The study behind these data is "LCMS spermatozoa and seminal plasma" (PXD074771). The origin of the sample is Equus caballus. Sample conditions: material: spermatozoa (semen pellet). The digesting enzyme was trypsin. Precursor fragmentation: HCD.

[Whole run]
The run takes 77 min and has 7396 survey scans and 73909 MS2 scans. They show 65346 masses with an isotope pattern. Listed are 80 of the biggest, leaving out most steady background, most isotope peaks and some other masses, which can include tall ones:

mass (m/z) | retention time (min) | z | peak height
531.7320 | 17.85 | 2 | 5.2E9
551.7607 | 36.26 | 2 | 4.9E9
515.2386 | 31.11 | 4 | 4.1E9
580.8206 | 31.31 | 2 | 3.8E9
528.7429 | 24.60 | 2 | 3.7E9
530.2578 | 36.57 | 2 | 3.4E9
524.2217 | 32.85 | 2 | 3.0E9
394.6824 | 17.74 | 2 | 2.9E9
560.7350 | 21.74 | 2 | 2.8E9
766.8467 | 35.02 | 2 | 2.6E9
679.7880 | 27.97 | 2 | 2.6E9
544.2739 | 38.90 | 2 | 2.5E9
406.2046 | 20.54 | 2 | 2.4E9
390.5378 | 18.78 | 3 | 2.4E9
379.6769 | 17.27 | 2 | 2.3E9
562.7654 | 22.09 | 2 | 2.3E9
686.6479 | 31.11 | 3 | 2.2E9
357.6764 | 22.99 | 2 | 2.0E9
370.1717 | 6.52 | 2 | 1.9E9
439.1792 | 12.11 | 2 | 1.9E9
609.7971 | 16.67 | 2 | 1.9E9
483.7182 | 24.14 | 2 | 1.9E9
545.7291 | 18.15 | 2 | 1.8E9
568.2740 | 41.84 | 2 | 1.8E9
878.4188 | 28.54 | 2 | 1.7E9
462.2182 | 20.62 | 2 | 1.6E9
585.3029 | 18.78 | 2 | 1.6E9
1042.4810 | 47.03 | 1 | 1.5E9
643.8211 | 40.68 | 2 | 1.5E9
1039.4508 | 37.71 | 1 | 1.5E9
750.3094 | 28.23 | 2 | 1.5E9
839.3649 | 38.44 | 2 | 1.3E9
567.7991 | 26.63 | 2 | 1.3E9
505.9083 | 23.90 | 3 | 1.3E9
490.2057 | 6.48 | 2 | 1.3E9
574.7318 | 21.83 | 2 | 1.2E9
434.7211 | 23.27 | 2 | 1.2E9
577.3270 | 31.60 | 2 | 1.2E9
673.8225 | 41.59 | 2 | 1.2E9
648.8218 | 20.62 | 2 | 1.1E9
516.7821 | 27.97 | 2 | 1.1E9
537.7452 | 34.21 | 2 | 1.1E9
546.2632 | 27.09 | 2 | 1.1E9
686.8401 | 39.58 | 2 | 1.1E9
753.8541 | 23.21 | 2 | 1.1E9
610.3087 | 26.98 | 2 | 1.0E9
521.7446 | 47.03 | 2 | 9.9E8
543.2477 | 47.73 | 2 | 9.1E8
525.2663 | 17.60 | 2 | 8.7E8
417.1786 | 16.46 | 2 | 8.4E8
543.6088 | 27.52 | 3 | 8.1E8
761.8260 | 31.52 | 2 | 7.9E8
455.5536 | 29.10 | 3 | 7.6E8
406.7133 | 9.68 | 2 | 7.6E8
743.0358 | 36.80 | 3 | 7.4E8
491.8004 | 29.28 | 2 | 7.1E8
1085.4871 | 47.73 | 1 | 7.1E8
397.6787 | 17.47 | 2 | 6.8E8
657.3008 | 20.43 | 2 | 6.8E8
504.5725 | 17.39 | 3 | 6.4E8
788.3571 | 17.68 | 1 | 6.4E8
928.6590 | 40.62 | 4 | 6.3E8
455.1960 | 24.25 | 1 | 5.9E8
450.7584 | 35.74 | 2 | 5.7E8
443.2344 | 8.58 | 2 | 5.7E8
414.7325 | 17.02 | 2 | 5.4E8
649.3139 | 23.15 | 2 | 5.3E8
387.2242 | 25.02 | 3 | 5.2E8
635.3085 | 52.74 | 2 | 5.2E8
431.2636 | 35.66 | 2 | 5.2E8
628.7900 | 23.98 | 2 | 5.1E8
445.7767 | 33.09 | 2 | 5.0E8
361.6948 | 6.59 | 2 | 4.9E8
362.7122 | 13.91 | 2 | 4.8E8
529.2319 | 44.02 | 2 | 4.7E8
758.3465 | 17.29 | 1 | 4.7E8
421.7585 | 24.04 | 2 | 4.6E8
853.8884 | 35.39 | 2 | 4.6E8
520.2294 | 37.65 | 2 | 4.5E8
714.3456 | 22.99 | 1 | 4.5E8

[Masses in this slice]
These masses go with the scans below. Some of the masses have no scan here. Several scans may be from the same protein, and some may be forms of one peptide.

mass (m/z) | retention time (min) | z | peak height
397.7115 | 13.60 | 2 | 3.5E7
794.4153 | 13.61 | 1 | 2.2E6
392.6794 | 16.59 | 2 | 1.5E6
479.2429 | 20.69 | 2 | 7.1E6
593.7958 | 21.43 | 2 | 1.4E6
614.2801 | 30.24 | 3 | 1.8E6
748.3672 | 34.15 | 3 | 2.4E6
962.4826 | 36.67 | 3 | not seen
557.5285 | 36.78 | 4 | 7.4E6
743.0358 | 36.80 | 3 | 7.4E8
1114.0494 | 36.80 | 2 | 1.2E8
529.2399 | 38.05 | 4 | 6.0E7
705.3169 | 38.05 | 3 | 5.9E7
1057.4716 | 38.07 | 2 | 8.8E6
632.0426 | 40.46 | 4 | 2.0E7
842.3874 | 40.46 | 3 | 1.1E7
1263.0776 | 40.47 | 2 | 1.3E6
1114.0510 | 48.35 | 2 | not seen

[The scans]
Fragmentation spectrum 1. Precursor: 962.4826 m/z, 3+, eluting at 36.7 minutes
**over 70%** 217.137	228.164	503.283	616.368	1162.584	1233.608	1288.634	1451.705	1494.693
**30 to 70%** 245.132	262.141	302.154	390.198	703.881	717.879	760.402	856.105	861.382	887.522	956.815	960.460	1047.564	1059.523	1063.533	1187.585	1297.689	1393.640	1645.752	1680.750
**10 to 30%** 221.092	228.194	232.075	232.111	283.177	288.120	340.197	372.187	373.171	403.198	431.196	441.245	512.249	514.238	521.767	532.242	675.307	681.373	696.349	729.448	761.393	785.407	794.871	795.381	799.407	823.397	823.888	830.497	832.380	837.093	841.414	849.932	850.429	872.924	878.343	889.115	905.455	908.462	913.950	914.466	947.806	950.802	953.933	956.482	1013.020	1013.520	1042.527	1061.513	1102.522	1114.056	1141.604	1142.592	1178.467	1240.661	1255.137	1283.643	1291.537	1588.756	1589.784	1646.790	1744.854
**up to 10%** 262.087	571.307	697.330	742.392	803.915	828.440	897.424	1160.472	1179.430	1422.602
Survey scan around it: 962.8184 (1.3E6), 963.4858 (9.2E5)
Annotation: 512.249 is y4, 675.307 is y5, 861.382 is y6, 431.196 is y6++, 960.460 is y7, 1059.523 is y8, 1187.585 is y9, 1288.634 is y10, 1451.705 is y11, 1588.756 is y12, 794.871 is y12++, 1645.752 is y13, 823.397 is y13++, 1744.854 is y14, 872.924 is y14++, 1063.533 is y18++, 1114.056 is y19++, 1255.137 is y21++, 1283.643 is y22++, 856.105 is y22+++, 221.092 is b2, 760.402 is b7, 1042.527 is b10, 521.767 is b10++, 1141.604 is b11, 571.307 is b11++, 1240.661 is b12, 1297.689 is b13, 717.879 is b14++, 799.407 is b15++, 849.932 is b16++, 913.950 is b17++, 1013.020 is b19++, 302.154 is b3-H2O, 742.392 is b7-H2O, 372.187 is b7-NH3++, 841.414 is b16-NH3++, 905.455 is b17-NH3++, 956.482 is precursor-H2O+++, 956.815 is precursor-NH3+++, 283.177 is PK[+57.0215] internal, 340.197 is GPK[+57.0215] internal, 441.245 is GPK[+57.0215]T internal, 850.429 is b16++ isotope, 1013.520 is b19++ isotope
Sequence: YGVGPK[+57.0215]TPNAVVGHYTQVVWYSSYR - likely, 70%
From: Cysteine-rich secretory protein 3 (CRISP3, O19010), if the peptide is right

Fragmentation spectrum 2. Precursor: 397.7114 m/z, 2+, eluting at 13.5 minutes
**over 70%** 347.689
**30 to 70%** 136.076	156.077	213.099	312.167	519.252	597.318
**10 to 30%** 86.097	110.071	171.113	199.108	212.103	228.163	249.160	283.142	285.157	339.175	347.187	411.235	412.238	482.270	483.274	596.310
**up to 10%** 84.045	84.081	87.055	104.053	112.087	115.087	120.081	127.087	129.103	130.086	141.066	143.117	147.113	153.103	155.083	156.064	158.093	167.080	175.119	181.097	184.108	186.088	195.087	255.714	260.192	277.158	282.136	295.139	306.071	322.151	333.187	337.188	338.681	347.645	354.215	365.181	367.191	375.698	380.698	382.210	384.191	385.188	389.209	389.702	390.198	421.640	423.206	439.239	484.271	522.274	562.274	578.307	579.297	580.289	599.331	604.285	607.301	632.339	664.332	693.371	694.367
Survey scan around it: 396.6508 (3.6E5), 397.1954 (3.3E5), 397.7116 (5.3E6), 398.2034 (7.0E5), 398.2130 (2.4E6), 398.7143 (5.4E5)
Annotation: 156.077 is y1, 213.099 is y2, 312.167 is y3, 411.235 is y4, 482.270 is y5, 596.310 is y6, 693.371 is y7, 347.187 is y7++, 199.108 is b2, 384.191 is b4, 195.087 is y2-H2O, 181.097 is b2-H2O, 295.139 is b3-H2O, 171.113 is a2, 285.157 is a3, 283.142 is PNA internal, 382.210 is PNAV internal, 87.055 is immonium N, 110.071 is immonium H
Sequence: TPNAVVGH - confident, 99%
From: Cysteine-rich secretory protein 3 (CRISP3, O19010)

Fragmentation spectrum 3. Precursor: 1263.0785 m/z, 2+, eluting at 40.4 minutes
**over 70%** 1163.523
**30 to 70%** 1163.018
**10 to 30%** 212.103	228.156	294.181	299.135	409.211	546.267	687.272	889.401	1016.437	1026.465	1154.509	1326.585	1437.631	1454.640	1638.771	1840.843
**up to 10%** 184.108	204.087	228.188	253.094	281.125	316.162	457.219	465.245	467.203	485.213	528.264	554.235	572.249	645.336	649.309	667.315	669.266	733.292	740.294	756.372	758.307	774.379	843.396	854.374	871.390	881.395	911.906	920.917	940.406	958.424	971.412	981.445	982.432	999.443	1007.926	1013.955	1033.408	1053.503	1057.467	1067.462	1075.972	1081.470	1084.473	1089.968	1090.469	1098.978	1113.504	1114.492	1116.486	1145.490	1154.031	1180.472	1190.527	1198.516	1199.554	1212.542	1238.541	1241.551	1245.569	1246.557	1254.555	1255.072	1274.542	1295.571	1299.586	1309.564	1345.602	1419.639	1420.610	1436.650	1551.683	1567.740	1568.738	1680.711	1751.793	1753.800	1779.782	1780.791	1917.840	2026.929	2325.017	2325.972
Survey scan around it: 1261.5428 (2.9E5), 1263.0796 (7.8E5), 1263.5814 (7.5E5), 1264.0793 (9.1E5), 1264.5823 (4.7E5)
Annotation: 294.181 is y2, 409.211 is y3, 546.267 is y4, 645.336 is y5, 774.379 is y6, 889.401 is y7, 1026.465 is y8, 1212.542 is y9, 1326.585 is y10, 1454.640 is y11, 1567.740 is y12, 1638.771 is y13, 1753.800 is y14, 1840.843 is y15, 920.917 is y15++, 2026.929 is y16, 1013.955 is y16++, 1057.467 is y17++, 1114.492 is y18++, 2325.017 is y19, 1163.018 is y19++, 958.424 is b9, 1199.554 is b11, 1751.793 is b15, 1116.486 is b19++, 528.264 is y4-H2O, 756.372 is y6-H2O, 871.390 is y7-H2O, 1309.564 is y10-NH3, 1436.650 is y11-H2O, 1437.631 is y11-NH3, 911.906 is y15-H2O++, 1154.031 is y19-H2O++, 1154.509 is y19-NH3++, 667.315 is b6-H2O, 940.406 is b9-H2O, 1053.503 is b10-H2O, 981.445 is b17-H2O++, 1254.555 is precursor-NH3++, 184.108 is PN-CO internal, 212.103 is PN internal, 253.094 is HD internal, 281.125 is PNS-H2O internal, 299.135 is PNS internal, 485.213 is PNSW internal, 572.249 is PNSWS internal, 687.272 is PNSWSD internal, 1163.523 is y19++ isotope, 1568.738 is y12 isotope
Sequence: SIPNSWSDAIQNWHDEVHDFK - confident, 99%
From: Cysteine-rich secretory protein 3 (CRISP3, O19010)

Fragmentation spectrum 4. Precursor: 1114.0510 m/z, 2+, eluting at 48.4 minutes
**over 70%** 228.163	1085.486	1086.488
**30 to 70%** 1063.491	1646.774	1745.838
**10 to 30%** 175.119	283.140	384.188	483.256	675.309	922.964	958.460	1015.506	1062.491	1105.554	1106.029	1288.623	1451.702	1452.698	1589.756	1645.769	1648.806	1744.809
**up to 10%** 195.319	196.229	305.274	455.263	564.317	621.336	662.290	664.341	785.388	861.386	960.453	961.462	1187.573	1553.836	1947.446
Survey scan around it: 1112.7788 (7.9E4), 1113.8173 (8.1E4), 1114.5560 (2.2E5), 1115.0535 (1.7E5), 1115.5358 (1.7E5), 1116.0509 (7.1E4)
Annotation: 175.119 is y1, 675.309 is y5, 861.386 is y6, 960.453 is y7, 1187.573 is y9, 1288.623 is y10, 1451.702 is y11, 1645.769 is y13, 384.188 is b4, 483.256 is b5, 564.317 is b6-H2O, 621.336 is b7-H2O, 455.263 is a5, 283.140 is PNA internal, 961.462 is y7 isotope, 1452.698 is y11 isotope
Sequence: TPNAVVGHYTQVVWYSSYR - confident, 99%
From: Cysteine-rich secretory protein 3 (CRISP3, O19010)

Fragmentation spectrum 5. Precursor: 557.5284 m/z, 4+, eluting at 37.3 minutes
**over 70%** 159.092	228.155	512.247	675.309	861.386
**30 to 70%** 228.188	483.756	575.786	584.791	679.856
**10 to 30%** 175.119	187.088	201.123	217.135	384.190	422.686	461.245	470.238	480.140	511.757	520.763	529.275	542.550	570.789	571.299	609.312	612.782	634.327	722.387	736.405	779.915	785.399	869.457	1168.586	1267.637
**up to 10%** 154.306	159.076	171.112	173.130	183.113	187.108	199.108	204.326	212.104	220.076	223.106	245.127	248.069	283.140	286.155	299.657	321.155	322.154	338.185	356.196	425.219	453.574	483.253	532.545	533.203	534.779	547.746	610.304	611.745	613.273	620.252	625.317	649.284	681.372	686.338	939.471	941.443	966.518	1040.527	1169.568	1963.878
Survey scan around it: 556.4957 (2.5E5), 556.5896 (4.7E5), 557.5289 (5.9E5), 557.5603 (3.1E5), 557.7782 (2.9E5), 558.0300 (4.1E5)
The same neutral mass as scan 4, at another charge, but 11 min earlier. The peaks in common include that scan's b4, b5, y1, y5 and y6.
Annotation: 175.119 is y1, 338.185 is y2, 425.219 is y3, 512.247 is y4, 675.309 is y5, 861.386 is y6, 199.108 is b2, 384.190 is b4, 483.253 is b5, 939.471 is b9, 470.238 is b9++, 1040.527 is b10, 520.763 is b10++, 1168.586 is b11, 584.791 is b11++, 1267.637 is b12, 634.327 is b12++, 321.155 is y2-NH3, 422.686 is y6-NH3++, 1169.568 is y9-H2O, 511.757 is b10-H2O++, 575.786 is b11-H2O++, 625.317 is b12-H2O++, 171.112 is a2, 356.196 is a4, 212.104 is PN internal, 283.140 is PNA internal, 286.155 is VW internal, 159.092 is immonium W
Sequence: TPNAVVGHYTQVVWYSSYR - confident, 99%
From: Cysteine-rich secretory protein 3 (CRISP3, O19010)

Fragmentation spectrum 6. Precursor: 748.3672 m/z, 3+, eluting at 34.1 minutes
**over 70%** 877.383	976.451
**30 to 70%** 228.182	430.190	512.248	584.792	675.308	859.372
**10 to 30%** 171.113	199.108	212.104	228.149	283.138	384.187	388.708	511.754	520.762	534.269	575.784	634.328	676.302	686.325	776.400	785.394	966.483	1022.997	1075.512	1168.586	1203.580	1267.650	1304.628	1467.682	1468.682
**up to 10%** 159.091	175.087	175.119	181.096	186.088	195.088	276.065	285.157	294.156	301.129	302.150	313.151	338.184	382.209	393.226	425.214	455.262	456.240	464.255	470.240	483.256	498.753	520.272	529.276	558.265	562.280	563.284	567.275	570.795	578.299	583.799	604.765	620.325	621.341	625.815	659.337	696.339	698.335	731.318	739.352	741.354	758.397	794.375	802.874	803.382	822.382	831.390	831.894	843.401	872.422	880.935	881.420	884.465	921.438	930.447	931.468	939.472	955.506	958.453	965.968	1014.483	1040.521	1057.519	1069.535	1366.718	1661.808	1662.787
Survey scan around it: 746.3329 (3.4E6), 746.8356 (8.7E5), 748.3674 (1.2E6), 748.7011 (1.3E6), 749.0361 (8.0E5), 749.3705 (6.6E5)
Against scan 4, this peptide measures about 15.99 Da heavier. Recurring here: that scan's b4, b5, y1 and y5. Shifted by that mass: that scan's y6 to 877.383, y7 to 976.451, y9 to 1203.580, y10 to 1304.628, y11 to 1467.682.
Annotation: 175.119 is y1, 338.184 is y2, 425.214 is y3, 512.248 is y4, 675.308 is y5, 877.383 is y6, 976.451 is y7, 1075.512 is y8, 1203.580 is y9, 1304.628 is y10, 1467.682 is y11, 802.874 is y12++, 831.390 is y13++, 880.935 is y14++, 930.447 is y15++, 965.968 is y16++, 1022.997 is y17++, 199.108 is b2, 313.151 is b3, 384.187 is b4, 483.256 is b5, 776.400 is b8, 388.708 is b8++, 939.472 is b9, 470.240 is b9++, 1040.521 is b10, 520.762 is b10++, 1168.586 is b11, 584.792 is b11++, 1267.650 is b12, 634.328 is b12++, 1366.718 is b13, 859.372 is y6-H2O, 430.190 is y6-H2O++, 958.453 is y7-H2O, 1057.519 is y8-H2O, 794.375 is y12-NH3++, 822.382 is y13-H2O++, 872.422 is y14-NH3++, 921.438 is y15-H2O++, 1014.483 is y17-NH3++, 181.096 is b2-H2O, 621.341 is b7-H2O, 758.397 is b8-H2O, 511.754 is b10-H2O++, 575.784 is b11-H2O++, 625.815 is b12-NH3++, 171.113 is a2, 285.157 is a3, 455.262 is a5, 186.088 is NA internal, 195.088 is GH internal, 212.104 is PN internal, 283.138 is PNA internal, 294.156 is VGH internal, 301.129 is HY internal, 302.150 is VW[+15.9949] internal, 382.209 is PNAV internal, 393.226 is VVGH internal, 529.276 is QVVW[+15.9949] internal, 159.091 is immonium W, 803.382 is y12++ isotope, 831.894 is y13++ isotope, 1468.682 is y11 isotope
Sequence: TPNAVVGHYTQVVW[+15.9949]YSSYR - probable, 90%
From: Cysteine-rich secretory protein 3 (CRISP3, O19010)

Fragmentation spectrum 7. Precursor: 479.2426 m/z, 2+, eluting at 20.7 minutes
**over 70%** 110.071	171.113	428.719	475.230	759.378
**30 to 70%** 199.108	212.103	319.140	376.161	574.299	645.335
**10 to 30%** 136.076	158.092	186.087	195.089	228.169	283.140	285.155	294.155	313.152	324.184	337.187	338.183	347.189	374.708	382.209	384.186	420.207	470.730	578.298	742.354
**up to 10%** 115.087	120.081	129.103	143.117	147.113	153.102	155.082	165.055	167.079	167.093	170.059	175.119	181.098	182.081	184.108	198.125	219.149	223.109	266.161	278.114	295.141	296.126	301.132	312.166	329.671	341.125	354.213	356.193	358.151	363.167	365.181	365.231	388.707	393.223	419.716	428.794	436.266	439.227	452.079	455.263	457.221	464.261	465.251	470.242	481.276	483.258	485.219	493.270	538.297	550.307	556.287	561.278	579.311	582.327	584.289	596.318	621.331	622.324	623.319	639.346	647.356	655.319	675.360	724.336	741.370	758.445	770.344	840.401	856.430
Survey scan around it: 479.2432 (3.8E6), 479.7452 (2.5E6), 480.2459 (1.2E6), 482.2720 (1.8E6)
Against scan 2, this peptide measures about 163.06 Da heavier. Shared peaks include scan 2's b2 and b4. Moved by the same mass: scan 2's y1 to 319.140 (y2 here), y2 to 376.161 (y3 here), y3 to 475.230 (y4 here), y4 to 574.299 (y5 here), y5 to 645.335 (y6 here).
Annotation: 182.081 is y1, 319.140 is y2, 376.161 is y3, 475.230 is y4, 574.299 is y5, 645.335 is y6, 759.378 is y7, 856.430 is y8, 428.719 is y8++, 199.108 is b2, 313.152 is b3, 384.186 is b4, 483.258 is b5, 582.327 is b6, 639.346 is b7, 388.707 is b8++, 301.132 is y2-H2O, 358.151 is y3-H2O, 457.221 is y4-H2O, 742.354 is y7-NH3, 420.207 is y8-NH3++, 181.098 is b2-H2O, 295.141 is b3-H2O, 296.126 is b3-NH3, 621.331 is b7-H2O, 622.324 is b7-NH3, 171.113 is a2, 285.155 is a3, 356.193 is a4, 455.263 is a5, 470.242 is precursor-H2O++, 470.730 is precursor-NH3++, 158.092 is NA-CO internal, 167.093 is GH-CO internal, 184.108 is PN-CO internal, 186.087 is NA internal, 195.089 is GH internal, 212.103 is PN internal, 283.140 is PNA internal, 294.155 is VGH internal, 382.209 is PNAV internal, 393.223 is VVGH internal, 481.276 is PNAVV internal, 538.297 is PNAVVG internal, 110.071 is immonium H, 136.076 is immonium Y
Sequence: TPNAVVGHY - confident, 99%
From: Cysteine-rich secretory protein 3 (CRISP3, O19010)

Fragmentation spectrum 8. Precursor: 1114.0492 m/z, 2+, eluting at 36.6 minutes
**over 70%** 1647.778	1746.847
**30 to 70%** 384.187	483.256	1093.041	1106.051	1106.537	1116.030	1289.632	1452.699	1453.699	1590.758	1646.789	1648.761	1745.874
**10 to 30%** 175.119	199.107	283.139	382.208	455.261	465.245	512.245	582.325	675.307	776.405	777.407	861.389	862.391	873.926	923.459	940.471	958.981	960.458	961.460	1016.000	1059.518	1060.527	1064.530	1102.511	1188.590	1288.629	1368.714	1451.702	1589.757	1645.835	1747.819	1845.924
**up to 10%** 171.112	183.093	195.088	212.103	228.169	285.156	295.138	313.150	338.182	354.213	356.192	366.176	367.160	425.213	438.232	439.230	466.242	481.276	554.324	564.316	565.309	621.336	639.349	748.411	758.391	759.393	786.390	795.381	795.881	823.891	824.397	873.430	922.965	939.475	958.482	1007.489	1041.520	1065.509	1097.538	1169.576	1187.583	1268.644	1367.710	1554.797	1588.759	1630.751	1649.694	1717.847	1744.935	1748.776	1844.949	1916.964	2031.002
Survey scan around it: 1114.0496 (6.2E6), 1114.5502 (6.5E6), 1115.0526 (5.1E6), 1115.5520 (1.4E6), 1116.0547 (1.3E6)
Same neutral mass as scan 5, at another charge. Recurring here: scan 5's b5, b9, y1, y2, y3, y4, y5 and y6.
Annotation: 175.119 is y1, 338.182 is y2, 425.213 is y3, 512.245 is y4, 675.307 is y5, 861.389 is y6, 960.458 is y7, 1059.518 is y8, 1187.583 is y9, 1288.629 is y10, 1451.702 is y11, 1588.759 is y12, 199.107 is b2, 313.150 is b3, 384.187 is b4, 483.256 is b5, 582.325 is b6, 639.349 is b7, 776.405 is b8, 939.475 is b9, 1041.520 is y8-H2O, 1169.576 is y9-H2O, 295.138 is b3-H2O, 366.176 is b4-H2O, 367.160 is b4-NH3, 465.245 is b5-H2O, 564.316 is b6-H2O, 621.336 is b7-H2O, 758.391 is b8-H2O, 171.112 is a2, 285.156 is a3, 356.192 is a4, 455.261 is a5, 748.411 is a8, 283.139 is PNA internal, 382.208 is PNAV internal, 481.276 is PNAVV internal, 1060.527 is y8 isotope
Sequence: TPNAVVGHYTQVVWYSSYR - confident, 99%
From: Cysteine-rich secretory protein 3 (CRISP3, O19010)

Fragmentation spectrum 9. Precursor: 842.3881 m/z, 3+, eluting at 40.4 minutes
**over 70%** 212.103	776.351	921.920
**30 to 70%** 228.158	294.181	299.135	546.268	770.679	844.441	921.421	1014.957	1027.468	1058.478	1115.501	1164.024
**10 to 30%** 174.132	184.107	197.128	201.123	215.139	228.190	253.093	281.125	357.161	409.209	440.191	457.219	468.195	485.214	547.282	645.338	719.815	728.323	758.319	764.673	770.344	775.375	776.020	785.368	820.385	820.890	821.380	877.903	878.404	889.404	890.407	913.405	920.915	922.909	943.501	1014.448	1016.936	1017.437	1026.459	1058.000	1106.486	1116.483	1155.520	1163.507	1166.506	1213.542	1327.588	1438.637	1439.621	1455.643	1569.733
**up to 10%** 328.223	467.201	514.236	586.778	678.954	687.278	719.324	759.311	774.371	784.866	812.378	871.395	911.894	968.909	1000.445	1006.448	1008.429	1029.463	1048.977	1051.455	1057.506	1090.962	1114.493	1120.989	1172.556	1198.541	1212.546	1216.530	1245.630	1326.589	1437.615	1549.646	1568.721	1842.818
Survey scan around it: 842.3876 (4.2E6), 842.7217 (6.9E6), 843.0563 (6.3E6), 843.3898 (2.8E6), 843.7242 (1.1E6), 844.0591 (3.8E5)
Same neutral mass as scan 3, in a different charge state and at about the same time. Recurring here: scan 3's y5, y6, y7, y8, y9, y10, y15++ and y18++.
Annotation: 294.181 is y2, 409.209 is y3, 546.268 is y4, 645.338 is y5, 774.371 is y6, 889.404 is y7, 1026.459 is y8, 1212.546 is y9, 1326.589 is y10, 920.915 is y15++, 1114.493 is y18++, 201.123 is b2, 1116.483 is b19++, 871.395 is y7-H2O, 1437.615 is y11-NH3, 890.407 is y7 isotope
Sequence: SIPNSWSDAIQNWHDEVHDFK - confident, 99%
From: Cysteine-rich secretory protein 3 (CRISP3, O19010)

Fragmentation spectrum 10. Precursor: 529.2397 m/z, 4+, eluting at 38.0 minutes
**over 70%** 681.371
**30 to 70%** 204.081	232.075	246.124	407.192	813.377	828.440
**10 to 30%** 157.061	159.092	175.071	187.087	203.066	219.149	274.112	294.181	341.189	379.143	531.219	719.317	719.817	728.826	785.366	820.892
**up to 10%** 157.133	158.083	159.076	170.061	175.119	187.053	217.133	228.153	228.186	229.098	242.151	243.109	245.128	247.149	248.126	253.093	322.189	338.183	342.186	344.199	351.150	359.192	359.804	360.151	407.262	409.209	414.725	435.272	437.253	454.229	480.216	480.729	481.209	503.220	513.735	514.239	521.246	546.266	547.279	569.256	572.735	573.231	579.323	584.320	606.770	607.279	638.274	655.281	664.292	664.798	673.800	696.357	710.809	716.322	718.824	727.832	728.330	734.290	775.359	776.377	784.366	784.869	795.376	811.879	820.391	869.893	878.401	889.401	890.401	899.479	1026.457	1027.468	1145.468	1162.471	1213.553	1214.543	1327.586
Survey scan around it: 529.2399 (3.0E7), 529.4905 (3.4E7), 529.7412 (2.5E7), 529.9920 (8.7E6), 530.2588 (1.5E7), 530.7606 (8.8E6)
Compared with scan 3, the neutral mass is about 411.21 Da lighter. Recurring here: scan 3's y2, y3, y4, y7 and y8.
Annotation: 294.181 is y2, 409.209 is y3, 546.266 is y4, 889.401 is y7, 1026.457 is y8, 513.735 is y8++, 606.770 is y9++, 727.832 is y11++, 784.366 is y12++, 569.256 is b14+++, 655.281 is y10-NH3++, 718.824 is y11-H2O++, 719.317 is y11-NH3++, 775.359 is y12-H2O++, 246.124 is a2, 159.092 is immonium W, 719.817 is y11-NH3++ isotope, 890.401 is y7 isotope
Sequence: SWSDAIQNWHDEVHDFK - probable, 90%
From: Cysteine-rich secretory protein 3 (CRISP3, O19010)

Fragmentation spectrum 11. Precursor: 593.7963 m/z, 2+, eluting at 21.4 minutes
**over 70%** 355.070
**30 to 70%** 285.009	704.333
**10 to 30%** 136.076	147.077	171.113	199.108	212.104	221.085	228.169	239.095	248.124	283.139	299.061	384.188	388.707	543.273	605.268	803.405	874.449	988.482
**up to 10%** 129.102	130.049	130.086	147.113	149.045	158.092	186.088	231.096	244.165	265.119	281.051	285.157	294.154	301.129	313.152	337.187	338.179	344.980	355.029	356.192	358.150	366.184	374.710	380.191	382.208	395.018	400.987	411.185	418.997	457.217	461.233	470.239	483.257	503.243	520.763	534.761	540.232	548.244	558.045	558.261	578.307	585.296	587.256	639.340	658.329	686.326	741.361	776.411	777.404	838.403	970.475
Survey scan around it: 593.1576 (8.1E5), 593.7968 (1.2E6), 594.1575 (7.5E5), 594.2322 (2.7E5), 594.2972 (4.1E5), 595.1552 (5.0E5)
Compared with scan 7, this peptide measures about 229.11 Da heavier. Recurring here: scan 7's b2, b3, b4, b5, b7 and b8++. Moved by the same mass: scan 7's y1 to 411.185 (y3 here), y2 to 548.244 (y4 here), y3 to 605.268 (y5 here), y4 to 704.333 (y6 here), y5 to 803.405 (y7 here).
Annotation: 147.077 is y1, 248.124 is y2, 411.185 is y3, 548.244 is y4, 605.268 is y5, 704.333 is y6, 803.405 is y7, 874.449 is y8, 988.482 is y9, 543.273 is y10++, 199.108 is b2, 313.152 is b3, 384.188 is b4, 483.257 is b5, 639.340 is b7, 776.411 is b8, 388.707 is b8++, 470.239 is b9++, 520.763 is b10++, 130.049 is y1-NH3, 231.096 is y2-NH3, 587.256 is y5-H2O, 686.326 is y6-H2O, 970.475 is y9-H2O, 534.761 is y10-NH3++, 380.191 is b8-NH3++, 461.233 is b9-H2O++, 171.113 is a2, 285.157 is a3, 356.192 is a4, 158.092 is NA-CO internal, 186.088 is NA internal, 212.104 is PN internal, 265.119 is YT internal, 283.139 is PNA internal, 294.154 is VGH internal, 301.129 is HY internal, 358.150 is GHY internal, 382.208 is PNAV internal, 457.217 is VGHY internal, 136.076 is immonium Y
Sequence: TPNAVVGHYTQ - confident, 99%
From: Cysteine-rich secretory protein 3 (CRISP3, O19010)

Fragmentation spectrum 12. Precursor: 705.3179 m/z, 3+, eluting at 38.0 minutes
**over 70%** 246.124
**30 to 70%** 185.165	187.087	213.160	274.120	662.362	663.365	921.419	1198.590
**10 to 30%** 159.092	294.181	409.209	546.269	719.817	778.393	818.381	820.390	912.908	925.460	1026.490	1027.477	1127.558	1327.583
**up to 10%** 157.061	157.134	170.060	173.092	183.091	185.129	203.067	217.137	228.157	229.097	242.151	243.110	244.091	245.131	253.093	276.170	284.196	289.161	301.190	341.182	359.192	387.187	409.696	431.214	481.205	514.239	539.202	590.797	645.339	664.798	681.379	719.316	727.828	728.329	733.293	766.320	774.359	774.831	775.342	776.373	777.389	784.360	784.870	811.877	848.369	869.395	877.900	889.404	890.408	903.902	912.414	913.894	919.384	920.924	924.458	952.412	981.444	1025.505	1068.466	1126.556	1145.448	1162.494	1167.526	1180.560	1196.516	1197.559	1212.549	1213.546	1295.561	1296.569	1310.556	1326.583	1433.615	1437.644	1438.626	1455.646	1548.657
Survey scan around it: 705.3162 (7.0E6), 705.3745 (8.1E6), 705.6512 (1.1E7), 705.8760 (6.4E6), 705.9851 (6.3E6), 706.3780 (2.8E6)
The same neutral mass as scan 10, at another charge and at about the same time. Recurring here: that scan's y2, y3, y4, y7, y11++ and y12++.
Annotation: 294.181 is y2, 409.209 is y3, 546.269 is y4, 645.339 is y5, 889.404 is y7, 1212.549 is y9, 1326.583 is y10, 727.828 is y11++, 784.360 is y12++, 920.924 is y15++, 274.120 is b2, 276.170 is y2-H2O, 1437.644 is y11-NH3, 719.316 is y11-NH3++, 912.414 is y15-NH3++, 246.124 is a2, 387.187 is SDAI internal, 481.205 is HDEV internal, 159.092 is immonium W, 719.817 is y11-NH3++ isotope, 890.408 is y7 isotope, 912.908 is y15-NH3++ isotope
Sequence: SWSDAIQNWHDEVHDFK - confident, 98%
From: Cysteine-rich secretory protein 3 (CRISP3, O19010)

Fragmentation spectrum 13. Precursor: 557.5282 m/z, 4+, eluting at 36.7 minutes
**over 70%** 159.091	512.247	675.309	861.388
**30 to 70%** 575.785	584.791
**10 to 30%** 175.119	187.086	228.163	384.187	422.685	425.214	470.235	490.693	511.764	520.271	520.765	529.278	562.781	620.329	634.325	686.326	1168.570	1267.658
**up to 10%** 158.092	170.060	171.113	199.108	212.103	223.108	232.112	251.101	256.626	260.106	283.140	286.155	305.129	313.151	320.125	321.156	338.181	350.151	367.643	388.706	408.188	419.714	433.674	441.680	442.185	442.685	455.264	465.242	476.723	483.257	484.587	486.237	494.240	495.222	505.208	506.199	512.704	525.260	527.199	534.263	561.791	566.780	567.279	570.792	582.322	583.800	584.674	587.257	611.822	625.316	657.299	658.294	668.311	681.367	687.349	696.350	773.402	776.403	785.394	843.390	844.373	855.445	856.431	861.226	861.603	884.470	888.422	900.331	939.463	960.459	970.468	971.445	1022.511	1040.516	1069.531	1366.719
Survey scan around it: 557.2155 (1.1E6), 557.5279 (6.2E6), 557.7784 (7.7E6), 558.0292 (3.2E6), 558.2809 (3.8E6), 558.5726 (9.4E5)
Same neutral mass as scan 8, at another charge and at about the same time. The peaks in common include that scan's b9, y1, y2, y3, y4, y5, y6 and y7.
Annotation: 175.119 is y1, 338.181 is y2, 425.214 is y3, 512.247 is y4, 256.626 is y4++, 675.309 is y5, 861.388 is y6, 960.459 is y7, 199.108 is b2, 313.151 is b3, 384.187 is b4, 483.257 is b5, 582.322 is b6, 776.403 is b8, 388.706 is b8++, 939.463 is b9, 470.235 is b9++, 1040.516 is b10, 520.765 is b10++, 1168.570 is b11, 584.791 is b11++, 1267.658 is b12, 634.325 is b12++, 1366.719 is b13, 158.092 is y1-NH3, 321.156 is y2-NH3, 408.188 is y3-NH3, 494.240 is y4-H2O, 495.222 is y4-NH3, 657.299 is y5-H2O, 844.373 is y6-NH3, 422.685 is y6-NH3++, 465.242 is b5-H2O, 1022.511 is b10-H2O, 575.785 is b11-H2O++, 625.316 is b12-H2O++, 171.113 is a2, 455.264 is a5, 212.103 is PN internal, 223.108 is YS-CO internal, 251.101 is YS internal, 283.140 is PNA internal, 286.155 is VW internal, 350.151 is WY internal, 159.091 is immonium W
Sequence: TPNAVVGHYTQVVWYSSYR - confident, 99%
From: Cysteine-rich secretory protein 3 (CRISP3, O19010)

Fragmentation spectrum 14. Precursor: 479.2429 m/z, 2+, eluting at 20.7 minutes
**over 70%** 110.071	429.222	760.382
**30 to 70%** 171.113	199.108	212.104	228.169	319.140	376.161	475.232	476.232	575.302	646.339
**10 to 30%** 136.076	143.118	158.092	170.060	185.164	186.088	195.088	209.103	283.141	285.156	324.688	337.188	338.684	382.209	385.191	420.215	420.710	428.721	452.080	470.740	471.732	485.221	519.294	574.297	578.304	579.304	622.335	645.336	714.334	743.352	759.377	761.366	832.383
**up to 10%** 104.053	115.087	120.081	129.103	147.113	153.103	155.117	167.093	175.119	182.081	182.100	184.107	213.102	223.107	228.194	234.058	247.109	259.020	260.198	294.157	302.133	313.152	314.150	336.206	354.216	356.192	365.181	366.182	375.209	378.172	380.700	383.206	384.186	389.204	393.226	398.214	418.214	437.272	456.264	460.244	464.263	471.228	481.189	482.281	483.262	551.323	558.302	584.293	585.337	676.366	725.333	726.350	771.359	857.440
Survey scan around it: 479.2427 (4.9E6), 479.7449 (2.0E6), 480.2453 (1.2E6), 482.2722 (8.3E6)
Same precursor as scan 7 and at about the same time. The peaks in common include that scan's y1, y2, y3, y4, y5, y6, y7 and y8++.
Annotation: 182.081 is y1, 319.140 is y2, 376.161 is y3, 475.232 is y4, 574.297 is y5, 645.336 is y6, 759.377 is y7, 428.721 is y8++, 199.108 is b2, 313.152 is b3, 384.186 is b4, 483.262 is b5, 366.182 is b4-H2O, 171.113 is a2, 285.156 is a3, 356.192 is a4, 283.141 is PNA internal, 294.157 is VGH internal, 382.209 is PNAV internal, 393.226 is VVGH internal, 110.071 is immonium H, 136.076 is immonium Y
Sequence: TPNAVVGHY - confident, 99%
From: Cysteine-rich secretory protein 3 (CRISP3, O19010)

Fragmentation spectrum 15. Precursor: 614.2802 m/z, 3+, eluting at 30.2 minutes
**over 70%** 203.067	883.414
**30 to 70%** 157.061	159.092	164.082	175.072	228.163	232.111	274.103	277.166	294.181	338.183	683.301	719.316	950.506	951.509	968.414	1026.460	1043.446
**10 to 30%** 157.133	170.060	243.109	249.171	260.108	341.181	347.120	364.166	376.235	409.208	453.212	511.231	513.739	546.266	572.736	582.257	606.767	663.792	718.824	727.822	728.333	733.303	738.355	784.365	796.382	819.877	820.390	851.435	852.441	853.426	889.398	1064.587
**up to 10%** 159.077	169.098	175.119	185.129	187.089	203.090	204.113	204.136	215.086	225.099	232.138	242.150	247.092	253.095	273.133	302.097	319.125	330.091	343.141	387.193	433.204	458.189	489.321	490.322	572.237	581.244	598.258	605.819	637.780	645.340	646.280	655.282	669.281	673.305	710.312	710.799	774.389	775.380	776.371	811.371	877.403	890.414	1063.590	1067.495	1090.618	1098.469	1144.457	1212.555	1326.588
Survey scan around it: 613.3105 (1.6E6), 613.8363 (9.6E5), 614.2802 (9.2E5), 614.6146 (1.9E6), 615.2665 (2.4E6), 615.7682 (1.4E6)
Against scan 10, the neutral mass is about 273.11 Da lighter. Recurring here: scan 10's y3, y4, y7, y8, y8++, y9++, y11++ and y12++.
Annotation: 294.181 is y2, 409.208 is y3, 546.266 is y4, 645.340 is y5, 774.389 is y6, 889.398 is y7, 1026.460 is y8, 513.739 is y8++, 1212.555 is y9, 606.767 is y9++, 1326.588 is y10, 663.792 is y10++, 727.822 is y11++, 784.365 is y12++, 819.877 is y13++, 877.403 is y14++, 203.067 is b2, 274.103 is b3, 387.193 is b4, 598.258 is y9-NH3++, 655.282 is y10-NH3++, 718.824 is y11-H2O++, 719.316 is y11-NH3++, 811.371 is y13-NH3++, 175.072 is a2, 159.092 is immonium W
Sequence: SDAIQNWHDEVHDFK - confident, 99%
From: Cysteine-rich secretory protein 3 (CRISP3, O19010)

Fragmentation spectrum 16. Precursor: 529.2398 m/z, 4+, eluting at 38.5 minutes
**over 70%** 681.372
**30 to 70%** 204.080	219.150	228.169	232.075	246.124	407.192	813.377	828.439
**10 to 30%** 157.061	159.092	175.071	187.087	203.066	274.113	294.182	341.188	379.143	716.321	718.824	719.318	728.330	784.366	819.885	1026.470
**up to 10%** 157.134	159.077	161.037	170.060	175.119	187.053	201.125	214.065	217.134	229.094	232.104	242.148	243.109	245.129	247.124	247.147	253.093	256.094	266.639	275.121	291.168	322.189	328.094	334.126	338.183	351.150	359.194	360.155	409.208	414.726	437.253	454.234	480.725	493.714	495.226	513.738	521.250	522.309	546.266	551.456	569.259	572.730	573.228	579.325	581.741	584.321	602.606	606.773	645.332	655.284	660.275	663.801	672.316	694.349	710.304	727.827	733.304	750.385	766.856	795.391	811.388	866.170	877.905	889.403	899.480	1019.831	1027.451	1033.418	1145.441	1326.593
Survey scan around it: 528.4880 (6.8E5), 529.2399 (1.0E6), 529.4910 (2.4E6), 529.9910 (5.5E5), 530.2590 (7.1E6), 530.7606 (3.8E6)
The same precursor as scan 10. Shared peaks include scan 10's y3, y4, y7, y8, y8++, y9++, y11++ and y12++.
Annotation: 294.182 is y2, 409.208 is y3, 546.266 is y4, 645.332 is y5, 889.403 is y7, 1026.470 is y8, 513.738 is y8++, 606.773 is y9++, 1326.593 is y10, 663.801 is y10++, 727.827 is y11++, 784.366 is y12++, 819.885 is y13++, 569.259 is b14+++, 655.284 is y10-NH3++, 718.824 is y11-H2O++, 719.318 is y11-NH3++, 811.388 is y13-NH3++, 246.124 is a2, 159.092 is immonium W, 728.330 is y11++ isotope
Sequence: SWSDAIQNWHDEVHDFK - confident, 98%
From: Cysteine-rich secretory protein 3 (CRISP3, O19010)

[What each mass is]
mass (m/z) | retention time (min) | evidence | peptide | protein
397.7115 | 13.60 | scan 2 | TPNAVVGH | CRISP3
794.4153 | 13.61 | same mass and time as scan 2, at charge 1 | TPNAVVGH | CRISP3
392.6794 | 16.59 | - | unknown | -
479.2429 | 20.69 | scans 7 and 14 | TPNAVVGHY | CRISP3
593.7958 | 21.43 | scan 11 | TPNAVVGHYTQ | CRISP3
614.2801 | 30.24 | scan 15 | SDAIQNWHDEVHDFK | CRISP3
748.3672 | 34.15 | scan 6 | TPNAVVGHYTQVVW[+15.9949]YSSYR | CRISP3
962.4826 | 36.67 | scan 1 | YGVGPK[+57.0215]TPNAVVGHYTQVVWYSSYR (uncertain) | CRISP3, if the peptide is right
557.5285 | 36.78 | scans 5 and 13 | TPNAVVGHYTQVVWYSSYR | CRISP3
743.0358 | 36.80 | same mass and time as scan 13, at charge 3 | TPNAVVGHYTQVVWYSSYR | CRISP3
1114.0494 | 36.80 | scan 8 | TPNAVVGHYTQVVWYSSYR | CRISP3
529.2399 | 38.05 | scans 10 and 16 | SWSDAIQNWHDEVHDFK | CRISP3
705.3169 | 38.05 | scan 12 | SWSDAIQNWHDEVHDFK | CRISP3
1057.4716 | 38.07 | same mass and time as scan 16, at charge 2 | SWSDAIQNWHDEVHDFK | CRISP3
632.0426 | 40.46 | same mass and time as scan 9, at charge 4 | SIPNSWSDAIQNWHDEVHDFK | CRISP3
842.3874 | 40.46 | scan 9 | SIPNSWSDAIQNWHDEVHDFK | CRISP3
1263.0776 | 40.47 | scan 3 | SIPNSWSDAIQNWHDEVHDFK | CRISP3
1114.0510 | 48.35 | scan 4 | TPNAVVGHYTQVVWYSSYR | CRISP3

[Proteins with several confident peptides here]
- Scans 2, 3, 4, 5, 6, 7, 8, 9, 10, 11, 12, 13, 14, 15 and 16: 7 peptides of Cysteine-rich secretory protein 3 (CRISP3, O19010). These scans cover residues 104-124 and 131-149 of its 245 residues. Scan 1 may belong here too.